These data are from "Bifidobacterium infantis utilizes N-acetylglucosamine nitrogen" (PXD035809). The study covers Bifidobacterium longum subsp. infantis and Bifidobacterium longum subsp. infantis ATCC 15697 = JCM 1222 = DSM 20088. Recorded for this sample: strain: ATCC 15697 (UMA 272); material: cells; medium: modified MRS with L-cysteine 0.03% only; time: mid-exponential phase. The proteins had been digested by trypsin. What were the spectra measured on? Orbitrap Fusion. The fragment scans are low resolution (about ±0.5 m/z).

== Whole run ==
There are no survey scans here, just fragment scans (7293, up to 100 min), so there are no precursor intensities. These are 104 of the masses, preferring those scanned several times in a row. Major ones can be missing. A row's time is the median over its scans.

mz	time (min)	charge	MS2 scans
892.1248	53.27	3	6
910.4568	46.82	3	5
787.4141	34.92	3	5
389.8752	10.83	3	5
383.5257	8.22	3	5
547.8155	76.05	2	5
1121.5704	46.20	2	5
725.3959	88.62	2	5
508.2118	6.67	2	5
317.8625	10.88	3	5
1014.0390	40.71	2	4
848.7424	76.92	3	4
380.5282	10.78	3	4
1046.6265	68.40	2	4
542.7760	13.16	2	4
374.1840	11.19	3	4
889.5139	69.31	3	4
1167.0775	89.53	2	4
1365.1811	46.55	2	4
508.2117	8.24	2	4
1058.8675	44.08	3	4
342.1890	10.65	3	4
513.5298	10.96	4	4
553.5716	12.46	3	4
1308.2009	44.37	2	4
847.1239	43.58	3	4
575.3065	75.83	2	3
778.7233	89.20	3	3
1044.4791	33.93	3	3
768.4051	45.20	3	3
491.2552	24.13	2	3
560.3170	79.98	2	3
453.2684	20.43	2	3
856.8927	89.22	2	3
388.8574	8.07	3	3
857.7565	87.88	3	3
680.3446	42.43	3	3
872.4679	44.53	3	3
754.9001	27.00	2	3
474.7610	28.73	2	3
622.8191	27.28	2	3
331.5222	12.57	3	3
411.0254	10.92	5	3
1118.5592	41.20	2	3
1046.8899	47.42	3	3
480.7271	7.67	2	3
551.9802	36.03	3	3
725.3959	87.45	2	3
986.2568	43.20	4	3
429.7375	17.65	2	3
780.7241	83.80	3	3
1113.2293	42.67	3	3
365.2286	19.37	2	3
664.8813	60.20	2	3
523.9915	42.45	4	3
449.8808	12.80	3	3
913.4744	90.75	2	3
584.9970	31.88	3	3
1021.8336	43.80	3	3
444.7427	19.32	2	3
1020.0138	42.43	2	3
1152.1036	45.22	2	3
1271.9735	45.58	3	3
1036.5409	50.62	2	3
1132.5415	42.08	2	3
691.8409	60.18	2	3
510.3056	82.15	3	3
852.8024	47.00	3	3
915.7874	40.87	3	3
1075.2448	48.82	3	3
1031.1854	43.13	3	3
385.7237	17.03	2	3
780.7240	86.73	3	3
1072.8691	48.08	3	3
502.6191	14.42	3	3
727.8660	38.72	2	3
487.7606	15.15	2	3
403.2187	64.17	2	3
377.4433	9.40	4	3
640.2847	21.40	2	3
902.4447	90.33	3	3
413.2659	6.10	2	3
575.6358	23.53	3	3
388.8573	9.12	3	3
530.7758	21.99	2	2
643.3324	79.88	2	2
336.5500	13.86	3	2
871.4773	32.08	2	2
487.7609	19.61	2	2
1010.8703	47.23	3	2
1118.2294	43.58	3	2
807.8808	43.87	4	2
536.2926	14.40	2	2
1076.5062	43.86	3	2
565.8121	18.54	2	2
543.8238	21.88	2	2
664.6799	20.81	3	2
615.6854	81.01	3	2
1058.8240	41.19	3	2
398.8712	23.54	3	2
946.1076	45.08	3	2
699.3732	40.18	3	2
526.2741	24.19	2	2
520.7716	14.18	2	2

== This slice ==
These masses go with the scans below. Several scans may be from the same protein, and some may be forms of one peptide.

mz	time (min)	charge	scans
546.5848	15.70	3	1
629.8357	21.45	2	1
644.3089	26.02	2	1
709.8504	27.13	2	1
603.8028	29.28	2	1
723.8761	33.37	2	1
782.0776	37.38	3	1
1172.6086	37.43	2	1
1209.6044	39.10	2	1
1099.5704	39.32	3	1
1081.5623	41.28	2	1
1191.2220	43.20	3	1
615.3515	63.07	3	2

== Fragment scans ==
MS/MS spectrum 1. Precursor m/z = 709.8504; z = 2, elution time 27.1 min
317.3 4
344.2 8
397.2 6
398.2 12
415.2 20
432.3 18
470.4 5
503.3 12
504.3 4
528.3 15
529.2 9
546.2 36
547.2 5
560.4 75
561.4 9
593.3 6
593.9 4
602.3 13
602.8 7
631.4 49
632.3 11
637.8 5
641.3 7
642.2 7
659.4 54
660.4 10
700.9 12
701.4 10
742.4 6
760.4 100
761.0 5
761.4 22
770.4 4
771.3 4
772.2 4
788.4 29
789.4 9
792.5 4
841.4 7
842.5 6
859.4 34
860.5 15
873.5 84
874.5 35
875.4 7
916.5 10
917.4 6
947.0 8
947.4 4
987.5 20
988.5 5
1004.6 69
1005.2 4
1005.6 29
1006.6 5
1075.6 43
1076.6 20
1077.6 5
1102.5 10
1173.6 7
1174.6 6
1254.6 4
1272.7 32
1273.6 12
Annotation:
* 317.3 = y3+
* 432.3 = y4+
* 503.3 = y5+
* 560.4 = y6+
* 631.4 = y7+
* 760.4 = y8+
* 873.5 = y9+
* 1004.6 = y10+
* 1075.6 = y11+
* 602.3 = y12++
* 637.8 = y13++
* 344.2 = b4+
* 415.2 = b5+
* 546.2 = b6+
* 659.4 = b7+
* 788.4 = b8+
* 859.4 = b9+
* 916.5 = b10+
* 987.5 = b11+
* 1102.5 = b12+
* 1173.6 = b13+
* 1272.7 = b14+
* 742.4 = y8-H2O+
* 397.2 = b5-H2O+
* 398.2 = b5-NH3+
* 528.3 = b6-H2O+
* 641.3 = b7-H2O+
* 770.4 = b8-H2O+
* 771.3 = b8-NH3+
* 841.4 = b9-H2O+
* 1254.6 = b14-H2O+
* 700.9 = parent-H2O++
* 504.3 = y5+ isotope
* 547.2 = b6+ isotope
* 561.4 = y6+ isotope
* 632.3 = y7+ isotope
* 660.4 = b7+ isotope
* 789.4 = b8+ isotope
* 860.5 = b9+ isotope
* 874.5 = y9+ isotope
* 917.4 = b10+ isotope
* 988.5 = b11+ isotope
* 1076.6 = y11+ isotope
* 1174.6 = b13+ isotope
* 1273.6 = b14+ isotope
Candidate: SGAQAMIEAGADAVK - very high

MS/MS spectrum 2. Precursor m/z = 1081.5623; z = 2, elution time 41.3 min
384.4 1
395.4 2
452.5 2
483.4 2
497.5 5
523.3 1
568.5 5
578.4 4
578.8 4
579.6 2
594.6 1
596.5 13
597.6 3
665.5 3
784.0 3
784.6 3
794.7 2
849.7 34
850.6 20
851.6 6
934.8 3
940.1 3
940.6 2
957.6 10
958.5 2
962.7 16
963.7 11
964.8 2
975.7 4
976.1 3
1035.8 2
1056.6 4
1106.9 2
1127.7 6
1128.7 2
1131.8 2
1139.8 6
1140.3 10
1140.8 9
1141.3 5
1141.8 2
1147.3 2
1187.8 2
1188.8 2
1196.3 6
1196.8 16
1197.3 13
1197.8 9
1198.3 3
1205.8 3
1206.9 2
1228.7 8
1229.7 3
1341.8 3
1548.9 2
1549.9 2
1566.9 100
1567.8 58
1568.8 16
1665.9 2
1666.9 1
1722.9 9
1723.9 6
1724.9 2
Annotation:
* 395.4 = y3+
* 523.3 = y4+
* 794.7 = y7+
* 957.6 = y8+
* 1056.6 = y9+
* 1127.7 = y10+
* 1228.7 = y11+
* 1341.8 = y12+
* 1566.9 = y14+
* 784.0 = y14++
* 1665.9 = y15+
* 1722.9 = y16+
* 940.1 = y18++
* 975.7 = y19++
* 497.5 = b6+
* 596.5 = b7+
* 934.8 = b10+
* 1035.8 = b11+
* 1106.9 = b12+
* 1205.8 = b13+
* 1548.9 = y14-H2O+
* 578.4 = b7-H2O+
* 1187.8 = b13-H2O+
* 1188.8 = b13-NH3+
* 568.5 = a7+
* 597.6 = b7+ isotope
* 958.5 = y8+ isotope
* 1128.7 = y10+ isotope
* 1206.9 = b13+ isotope
* 1229.7 = y11+ isotope
* 1567.8 = y14+ isotope
* 1666.9 = y15+ isotope
* 1723.9 = y16+ isotope
Candidate: IVAGVGVPQLTAVYEAAQAC[+45.9877]R - high

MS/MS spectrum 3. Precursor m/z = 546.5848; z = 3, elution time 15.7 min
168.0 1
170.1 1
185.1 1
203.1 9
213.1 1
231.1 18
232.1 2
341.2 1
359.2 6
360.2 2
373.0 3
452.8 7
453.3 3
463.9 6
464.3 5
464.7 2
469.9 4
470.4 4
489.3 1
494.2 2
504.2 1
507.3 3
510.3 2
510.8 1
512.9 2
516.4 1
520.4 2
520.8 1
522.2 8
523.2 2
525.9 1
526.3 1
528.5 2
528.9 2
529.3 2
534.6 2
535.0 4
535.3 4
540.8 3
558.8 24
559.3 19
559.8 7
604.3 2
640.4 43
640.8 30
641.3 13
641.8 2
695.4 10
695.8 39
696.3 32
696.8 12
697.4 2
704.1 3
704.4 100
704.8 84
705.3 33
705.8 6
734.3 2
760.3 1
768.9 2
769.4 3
Annotation:
* 452.8 = y8++
* 558.8 = y10++
* 704.8 = y12++
* 768.9 = y13++
* 231.1 = b2+
* 359.2 = b3+
* 522.2 = b4+
* 203.1 = a2+
* 523.2 = b4+ isotope
Candidate: TEQYPDATKDEQGR - very high

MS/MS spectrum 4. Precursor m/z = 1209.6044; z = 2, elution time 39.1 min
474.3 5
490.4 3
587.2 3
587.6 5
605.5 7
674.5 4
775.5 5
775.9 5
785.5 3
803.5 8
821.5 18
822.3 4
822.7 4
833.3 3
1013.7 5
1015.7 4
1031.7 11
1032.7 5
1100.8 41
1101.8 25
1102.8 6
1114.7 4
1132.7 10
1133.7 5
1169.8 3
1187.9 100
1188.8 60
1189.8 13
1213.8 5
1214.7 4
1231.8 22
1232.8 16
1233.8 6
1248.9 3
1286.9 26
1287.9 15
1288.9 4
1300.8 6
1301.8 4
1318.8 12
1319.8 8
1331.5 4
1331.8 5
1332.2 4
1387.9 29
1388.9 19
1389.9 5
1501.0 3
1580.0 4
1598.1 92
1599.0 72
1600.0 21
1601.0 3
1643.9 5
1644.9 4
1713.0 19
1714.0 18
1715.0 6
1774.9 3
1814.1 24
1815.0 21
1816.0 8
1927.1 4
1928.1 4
Annotation:
* 490.4 = y4+
* 674.5 = y6+
* 775.5 = y7+
* 1100.8 = y10+
* 1187.9 = y11+
* 1286.9 = y12+
* 1387.9 = y13+
* 1501.0 = y14+
* 1598.1 = y15+
* 1713.0 = y16+
* 1814.1 = y17+
* 1927.1 = y18+
* 605.5 = b6+
* 821.5 = b8+
* 1031.7 = b10+
* 1132.7 = b11+
* 1231.8 = b12+
* 1318.8 = b13+
* 1643.9 = b16+
* 1169.8 = y11-H2O+
* 1580.0 = y15-H2O+
* 474.3 = b5-H2O+
* 803.5 = b8-H2O+
* 1013.7 = b10-H2O+
* 1114.7 = b11-H2O+
* 1213.8 = b12-H2O+
* 1300.8 = b13-H2O+
* 1032.7 = b10+ isotope
* 1101.8 = y10+ isotope
* 1133.7 = b11+ isotope
* 1188.8 = y11+ isotope
* 1232.8 = b12+ isotope
* 1287.9 = y12+ isotope
* 1301.8 = b13-H2O+ isotope
* 1319.8 = b13+ isotope
* 1388.9 = y13+ isotope
* 1599.0 = y15+ isotope
* 1644.9 = b16+ isotope
* 1714.0 = y16+ isotope
* 1815.0 = y17+ isotope
* 1928.1 = y18+ isotope
Candidate: SESGMITDPLTVSPEVTLADLDK - very high

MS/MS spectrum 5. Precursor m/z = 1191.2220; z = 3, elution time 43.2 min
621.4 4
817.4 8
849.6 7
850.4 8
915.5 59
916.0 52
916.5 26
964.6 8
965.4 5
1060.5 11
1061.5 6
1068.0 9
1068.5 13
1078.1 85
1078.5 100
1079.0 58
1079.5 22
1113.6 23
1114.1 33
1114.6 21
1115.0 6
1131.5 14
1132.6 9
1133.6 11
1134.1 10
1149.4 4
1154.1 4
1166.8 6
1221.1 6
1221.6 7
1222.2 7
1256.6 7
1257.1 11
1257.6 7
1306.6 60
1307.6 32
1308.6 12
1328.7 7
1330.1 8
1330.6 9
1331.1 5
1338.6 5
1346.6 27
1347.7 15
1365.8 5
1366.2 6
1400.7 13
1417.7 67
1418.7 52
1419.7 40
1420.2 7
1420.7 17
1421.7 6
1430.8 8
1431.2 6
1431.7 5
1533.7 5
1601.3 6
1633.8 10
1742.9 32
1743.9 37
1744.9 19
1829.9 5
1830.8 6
Annotation:
* 621.4 = y5+
* 850.4 = y7+
* 1306.6 = y11+
* 1419.7 = y12+
* 1633.8 = y14+
* 817.4 = y14++
* 1829.9 = y16+
* 915.5 = y16++
* 1078.1 = y19++
* 1221.1 = y22++
* 1256.6 = y23++
* 1330.6 = y24++
* 1365.8 = y25++
* 1060.5 = b9+
* 1131.5 = b10+
* 1346.6 = b12+
* 1417.7 = b13+
* 1742.9 = b16+
* 1133.6 = b21++
* 1328.7 = b12-H2O+
* 1400.7 = b13-NH3+
* 1068.0 = b20-H2O++
* 1113.6 = y20++ or b10-H2O+
* 1061.5 = b9+ isotope
* 1132.6 = b10+ isotope
* 1307.6 = y11+ isotope
* 1347.7 = b12+ isotope
* 1743.9 = b16+ isotope
* 1830.8 = y16+ isotope
Candidate: DQQPMIEAFASQAPDIPVTIIDPEDNDTVMDR - high

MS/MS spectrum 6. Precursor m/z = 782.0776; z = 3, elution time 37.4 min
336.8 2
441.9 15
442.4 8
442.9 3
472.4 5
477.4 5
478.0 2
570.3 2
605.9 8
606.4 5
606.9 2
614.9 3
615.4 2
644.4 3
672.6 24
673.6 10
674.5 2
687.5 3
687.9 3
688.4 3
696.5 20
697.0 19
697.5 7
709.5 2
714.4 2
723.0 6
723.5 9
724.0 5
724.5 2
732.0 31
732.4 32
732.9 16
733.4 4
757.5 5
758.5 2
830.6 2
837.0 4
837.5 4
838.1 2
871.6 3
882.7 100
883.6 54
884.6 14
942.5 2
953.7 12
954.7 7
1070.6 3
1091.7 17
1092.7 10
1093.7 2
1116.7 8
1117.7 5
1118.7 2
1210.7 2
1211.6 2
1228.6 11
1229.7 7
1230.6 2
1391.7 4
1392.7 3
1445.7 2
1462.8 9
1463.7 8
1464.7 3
Annotation:
* 672.6 = y6+
* 336.8 = y6++
* 882.7 = y8+
* 441.9 = y8++
* 953.7 = y9+
* 477.4 = y9++
* 1116.7 = y10+
* 644.4 = b6+
* 757.5 = b7+
* 871.6 = b8+
* 942.5 = b9+
* 1070.6 = b10+
* 1228.6 = b12+
* 614.9 = b12++
* 1391.7 = b13+
* 696.5 = b13++
* 1462.8 = b14+
* 732.0 = b14++
* 837.0 = b16++
* 570.3 = b11-H2O++
* 1210.7 = b12-H2O+
* 1211.6 = b12-NH3+
* 605.9 = b12-H2O++
* 687.5 = b13-H2O++
* 1445.7 = b14-NH3+
* 723.0 = b14-H2O++
* 673.6 = y6+ isotope
* 758.5 = b7+ isotope
* 883.6 = y8+ isotope
* 954.7 = y9+ isotope
* 1117.7 = y10+ isotope
* 1229.7 = b12+ isotope
* 1392.7 = b13+ isotope
* 1463.7 = b14+ isotope
Candidate: ATNLDELNAQSAYAPLPPIFAK - high

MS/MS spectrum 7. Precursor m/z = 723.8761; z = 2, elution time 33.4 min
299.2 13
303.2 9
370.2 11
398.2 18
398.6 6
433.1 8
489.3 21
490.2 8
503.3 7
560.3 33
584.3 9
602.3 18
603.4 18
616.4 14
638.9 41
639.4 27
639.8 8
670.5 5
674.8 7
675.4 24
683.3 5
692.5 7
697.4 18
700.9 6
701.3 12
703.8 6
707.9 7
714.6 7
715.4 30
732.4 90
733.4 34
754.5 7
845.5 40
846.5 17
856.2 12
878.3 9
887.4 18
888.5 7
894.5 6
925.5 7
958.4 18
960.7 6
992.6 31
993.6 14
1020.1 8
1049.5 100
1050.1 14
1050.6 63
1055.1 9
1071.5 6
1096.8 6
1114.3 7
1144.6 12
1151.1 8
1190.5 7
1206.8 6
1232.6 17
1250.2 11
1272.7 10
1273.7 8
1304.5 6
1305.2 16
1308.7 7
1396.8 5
Annotation:
* 303.2 = y2+
* 489.3 = y3+
* 560.3 = y4+
* 675.4 = y5+
* 732.4 = y6+
* 845.5 = y7+
* 992.6 = y8+
* 1049.5 = y9+
* 603.4 = y11++
* 638.9 = y12++
* 299.2 = b4+
* 398.2 = b5+
* 602.3 = b7+
* 887.4 = b10+
* 958.4 = b11+
* 1144.6 = b12+
* 1272.7 = b13+
* 584.3 = b7-H2O+
* 697.4 = b8-H2O+
* 754.5 = b9-H2O+
* 370.2 = a5+
* 490.2 = y3+ isotope
* 733.4 = y6+ isotope
* 846.5 = y7+ isotope
* 888.5 = b10+ isotope
* 993.6 = y8+ isotope
* 1273.7 = b13+ isotope
Candidate: VAAGVGFLGDAWQR - very high

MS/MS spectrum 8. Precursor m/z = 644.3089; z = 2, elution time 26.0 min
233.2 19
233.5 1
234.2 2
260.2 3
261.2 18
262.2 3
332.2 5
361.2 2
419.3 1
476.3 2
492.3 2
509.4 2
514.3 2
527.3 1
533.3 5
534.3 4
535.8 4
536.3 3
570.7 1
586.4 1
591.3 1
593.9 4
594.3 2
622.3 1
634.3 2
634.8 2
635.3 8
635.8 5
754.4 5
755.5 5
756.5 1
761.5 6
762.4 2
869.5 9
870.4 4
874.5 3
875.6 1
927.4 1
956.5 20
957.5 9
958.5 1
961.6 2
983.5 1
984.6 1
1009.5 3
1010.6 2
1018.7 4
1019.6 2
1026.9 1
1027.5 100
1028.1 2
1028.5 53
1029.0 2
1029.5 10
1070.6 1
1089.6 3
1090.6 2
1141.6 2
Annotation:
* 260.2 = y2+
* 361.2 = y3+
* 476.3 = y4+
* 754.4 = y6+
* 869.5 = y7+
* 956.5 = y8+
* 1027.5 = y9+
* 514.3 = y9++
* 261.2 = b2+
* 332.2 = b3+
* 534.3 = b5+
* 927.4 = b8+
* 1141.6 = b10+
* 1009.5 = y9-H2O+
* 233.2 = a2+
* 635.3 = parent-H2O++
* 870.4 = y7+ isotope
* 957.5 = y8+ isotope
Candidate: FIASDDYDTLK - very high

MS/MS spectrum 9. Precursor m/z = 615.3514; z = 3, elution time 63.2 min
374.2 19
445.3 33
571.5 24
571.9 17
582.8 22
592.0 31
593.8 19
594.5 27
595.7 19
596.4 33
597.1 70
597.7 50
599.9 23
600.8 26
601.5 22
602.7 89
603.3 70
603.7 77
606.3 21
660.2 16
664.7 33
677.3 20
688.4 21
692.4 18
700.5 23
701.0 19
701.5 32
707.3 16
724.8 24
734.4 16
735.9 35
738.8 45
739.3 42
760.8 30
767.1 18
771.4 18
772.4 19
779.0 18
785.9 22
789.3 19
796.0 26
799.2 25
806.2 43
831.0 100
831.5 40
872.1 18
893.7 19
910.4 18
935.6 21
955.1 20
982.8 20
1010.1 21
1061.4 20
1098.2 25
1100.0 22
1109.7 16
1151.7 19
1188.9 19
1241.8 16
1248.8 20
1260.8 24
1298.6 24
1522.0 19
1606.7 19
Annotation:
* 374.2 = y3+
* 445.3 = y4+
* 734.4 = y7+
* 596.4 = y12++
* 660.2 = y14++
* 724.8 = y16++
* 664.7 = b15++
* 700.5 = b16++
* 735.9 = b17++
* 771.4 = b18++
Candidate: LAVIGAGAVGSTLAFAAAQR - very low / IQQVQYPQITITGRAK - very low
More than one sequence is compatible with the scan.

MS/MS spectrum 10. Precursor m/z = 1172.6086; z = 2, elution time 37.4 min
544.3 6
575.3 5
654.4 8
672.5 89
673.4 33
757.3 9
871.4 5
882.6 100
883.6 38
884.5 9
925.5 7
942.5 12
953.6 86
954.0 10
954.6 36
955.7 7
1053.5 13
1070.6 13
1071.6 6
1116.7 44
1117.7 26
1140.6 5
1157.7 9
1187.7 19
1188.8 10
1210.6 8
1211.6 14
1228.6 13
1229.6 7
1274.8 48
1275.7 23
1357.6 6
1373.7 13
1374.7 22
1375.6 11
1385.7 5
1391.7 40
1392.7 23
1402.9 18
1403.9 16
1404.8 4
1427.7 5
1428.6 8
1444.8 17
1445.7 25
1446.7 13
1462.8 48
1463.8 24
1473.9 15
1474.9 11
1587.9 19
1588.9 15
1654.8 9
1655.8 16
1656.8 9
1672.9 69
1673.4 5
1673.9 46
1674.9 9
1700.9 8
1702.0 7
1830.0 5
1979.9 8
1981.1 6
The same neutral mass as scan 6, at another charge and at about the same time. Recurring here: that scan's b10+, b12+, b13+, b14+, y6+, y8+, y9+ and y10+.
Annotation:
* 575.3 = y5+
* 672.5 = y6+
* 882.6 = y8+
* 953.6 = y9+
* 1116.7 = y10+
* 1187.7 = y11+
* 1274.8 = y12+
* 1402.9 = y13+
* 1473.9 = y14+
* 1587.9 = y15+
* 1700.9 = y16+
* 1830.0 = y17+
* 757.3 = b7+
* 871.4 = b8+
* 942.5 = b9+
* 1070.6 = b10+
* 1157.7 = b11+
* 1228.6 = b12+
* 1391.7 = b13+
* 1462.8 = b14+
* 1672.9 = b16+
* 654.4 = y6-H2O+
* 1385.7 = y13-NH3+
* 925.5 = b9-NH3+
* 1053.5 = b10-NH3+
* 1140.6 = b11-NH3+
* 1210.6 = b12-H2O+
* 1211.6 = b12-NH3+
* 1373.7 = b13-H2O+
* 1374.7 = b13-NH3+
* 1444.8 = b14-H2O+
* 1445.7 = b14-NH3+
* 1654.8 = b16-H2O+
* 1655.8 = b16-NH3+
* 673.4 = y6+ isotope
* 883.6 = y8+ isotope
* 1071.6 = b10+ isotope
* 1117.7 = y10+ isotope
* 1188.8 = y11+ isotope
* 1229.6 = b12+ isotope
* 1275.7 = y12+ isotope
* 1375.6 = b13-NH3+ isotope
* 1392.7 = b13+ isotope
* 1403.9 = y13+ isotope
* 1446.7 = b14-NH3+ isotope
* 1463.8 = b14+ isotope
* 1474.9 = y14+ isotope
* 1588.9 = y15+ isotope
* 1656.8 = b16-NH3+ isotope
* 1702.0 = y16+ isotope
Candidate: ATNLDELNAQSAYAPLPPIFAK - very high

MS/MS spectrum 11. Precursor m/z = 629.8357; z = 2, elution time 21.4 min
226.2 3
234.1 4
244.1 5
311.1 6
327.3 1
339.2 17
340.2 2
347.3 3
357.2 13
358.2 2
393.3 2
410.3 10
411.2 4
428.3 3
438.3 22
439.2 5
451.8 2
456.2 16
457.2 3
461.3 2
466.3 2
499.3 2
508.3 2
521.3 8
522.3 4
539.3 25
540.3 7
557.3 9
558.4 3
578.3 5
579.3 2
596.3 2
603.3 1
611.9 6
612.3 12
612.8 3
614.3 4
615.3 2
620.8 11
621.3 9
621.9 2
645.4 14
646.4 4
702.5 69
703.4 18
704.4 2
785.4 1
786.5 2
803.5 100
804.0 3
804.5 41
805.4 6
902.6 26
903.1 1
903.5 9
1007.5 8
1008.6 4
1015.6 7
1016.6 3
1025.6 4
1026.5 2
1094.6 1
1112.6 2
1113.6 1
Annotation:
* 234.1 = y2+
* 347.3 = y3+
* 461.3 = y4+
* 645.4 = y6+
* 702.5 = y7+
* 803.5 = y8+
* 902.6 = y9+
* 1015.6 = y10+
* 508.3 = y10++
* 244.1 = b2+
* 357.2 = b3+
* 456.2 = b4+
* 557.3 = b5+
* 614.3 = b6+
* 1025.6 = b10+
* 226.2 = b2-H2O+
* 339.2 = b3-H2O+
* 438.3 = b4-H2O+
* 539.3 = b5-H2O+
* 596.3 = b6-H2O+
* 1007.5 = b10-H2O+
* 1094.6 = b11-H2O+
* 428.3 = a4+
* 620.8 = parent-H2O++
* 358.2 = b3+ isotope
* 457.2 = b4+ isotope
* 558.4 = b5+ isotope
* 615.3 = b6+ isotope
* 646.4 = y6+ isotope
* 703.4 = y7+ isotope
* 1016.6 = y10+ isotope
* 1026.5 = b10+ isotope
Candidate: ENLVTGPSNISK - very high

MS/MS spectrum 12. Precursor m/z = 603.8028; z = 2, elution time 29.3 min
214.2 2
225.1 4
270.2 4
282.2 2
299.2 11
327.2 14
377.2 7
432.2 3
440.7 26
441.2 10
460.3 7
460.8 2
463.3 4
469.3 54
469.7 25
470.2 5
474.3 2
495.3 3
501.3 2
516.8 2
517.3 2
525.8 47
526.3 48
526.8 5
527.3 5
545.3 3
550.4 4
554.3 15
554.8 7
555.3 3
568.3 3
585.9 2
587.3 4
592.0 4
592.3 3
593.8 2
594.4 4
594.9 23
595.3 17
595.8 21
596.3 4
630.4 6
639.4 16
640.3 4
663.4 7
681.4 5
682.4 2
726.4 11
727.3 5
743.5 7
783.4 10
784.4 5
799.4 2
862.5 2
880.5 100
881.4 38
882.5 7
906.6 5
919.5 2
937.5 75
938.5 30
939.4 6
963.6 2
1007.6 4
Annotation:
* 377.2 = y3+
* 526.3 = y4+
* 639.4 = y5+
* 726.4 = y6+
* 783.4 = y7+
* 880.5 = y8+
* 440.7 = y8++
* 937.5 = y9+
* 469.3 = y9++
* 525.8 = y10++
* 554.3 = y11++
* 270.2 = b3+
* 327.2 = b4+
* 568.3 = b7+
* 681.4 = b8+
* 862.5 = y8-H2O+
* 919.5 = y9-H2O+
* 463.3 = b6-H2O+
* 550.4 = b7-H2O+
* 663.4 = b8-H2O+
* 299.2 = a4+
* 594.9 = parent-H2O++
* 640.3 = y5+ isotope
* 682.4 = b8+ isotope
* 727.3 = y6+ isotope
* 784.4 = y7+ isotope
* 881.4 = y8+ isotope
* 938.5 = y9+ isotope
Candidate: VGIGPGSIC[+45.9877]TTR - high

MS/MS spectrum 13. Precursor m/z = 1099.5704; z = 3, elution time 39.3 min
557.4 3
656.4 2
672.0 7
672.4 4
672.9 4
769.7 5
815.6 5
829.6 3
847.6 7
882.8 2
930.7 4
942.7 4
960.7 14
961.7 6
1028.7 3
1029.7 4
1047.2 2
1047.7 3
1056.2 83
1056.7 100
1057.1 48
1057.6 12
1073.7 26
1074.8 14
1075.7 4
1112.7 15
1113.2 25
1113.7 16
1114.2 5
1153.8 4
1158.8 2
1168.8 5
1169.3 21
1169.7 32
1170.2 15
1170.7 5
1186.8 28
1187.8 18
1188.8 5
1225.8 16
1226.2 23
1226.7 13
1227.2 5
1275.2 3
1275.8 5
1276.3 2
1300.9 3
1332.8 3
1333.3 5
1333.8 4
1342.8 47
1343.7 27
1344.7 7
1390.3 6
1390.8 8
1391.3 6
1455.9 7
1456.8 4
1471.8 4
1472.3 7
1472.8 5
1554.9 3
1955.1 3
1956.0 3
Annotation:
* 815.6 = y7+
* 930.7 = y8+
* 1029.7 = y9+
* 1342.8 = y12+
* 672.0 = y12++
* 1455.9 = y13+
* 1554.9 = y14+
* 1056.2 = y19++
* 1112.7 = y20++
* 1169.3 = y21++
* 1225.8 = y22++
* 1275.2 = y23++
* 1332.8 = y24++
* 1390.3 = y25++
* 1471.8 = y26++
* 847.6 = b8+
* 960.7 = b9+
* 1073.7 = b10+
* 1186.8 = b11+
* 1955.1 = b18+
* 1047.2 = y19-H2O++
* 942.7 = b9-H2O+
* 1168.8 = b11-H2O+
* 961.7 = b9+ isotope
* 1074.8 = b10+ isotope
* 1187.8 = b11+ isotope
* 1343.7 = y12+ isotope
* 1456.8 = y13+ isotope
* 1956.0 = b18+ isotope
Candidate: LGLAYDDVLLLPNETDVIPSEVDTSTHLTR - very high

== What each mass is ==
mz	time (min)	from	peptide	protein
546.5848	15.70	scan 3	TEQYPDATKDEQGR	guaB
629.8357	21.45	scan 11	ENLVTGPSNISK	guaB
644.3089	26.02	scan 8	FIASDDYDTLK	a variant or close relative of guaB
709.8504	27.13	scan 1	SGAQAMIEAGADAVK	guaB
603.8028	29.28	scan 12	VGIGPGSIC[+45.9877]TTR	guaB
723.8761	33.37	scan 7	VAAGVGFLGDAWQR	guaB
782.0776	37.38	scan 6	ATNLDELNAQSAYAPLPPIFAK	guaB
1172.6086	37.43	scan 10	ATNLDELNAQSAYAPLPPIFAK	guaB
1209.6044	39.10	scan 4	SESGMITDPLTVSPEVTLADLDK	a variant or close relative of guaB
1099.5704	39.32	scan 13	LGLAYDDVLLLPNETDVIPSEVDTSTHLTR	guaB
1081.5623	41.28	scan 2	IVAGVGVPQLTAVYEAAQAC[+45.9877]R	guaB
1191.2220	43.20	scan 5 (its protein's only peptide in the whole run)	DQQPMIEAFASQAPDIPVTIIDPEDNDTVMDR	murD (rests on one peptide)
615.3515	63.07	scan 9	LAVIGAGAVGSTLAFAAAQR (only a guess)	ldh2, if the peptide is right

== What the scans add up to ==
- Scans 1, 2, 3, 4, 6, 7, 8, 10, 11, 12 and 13: 10 peptides of Inosine-5'-monophosphate dehydrogenase (guaB, Q8G3N6) or of its close relatives.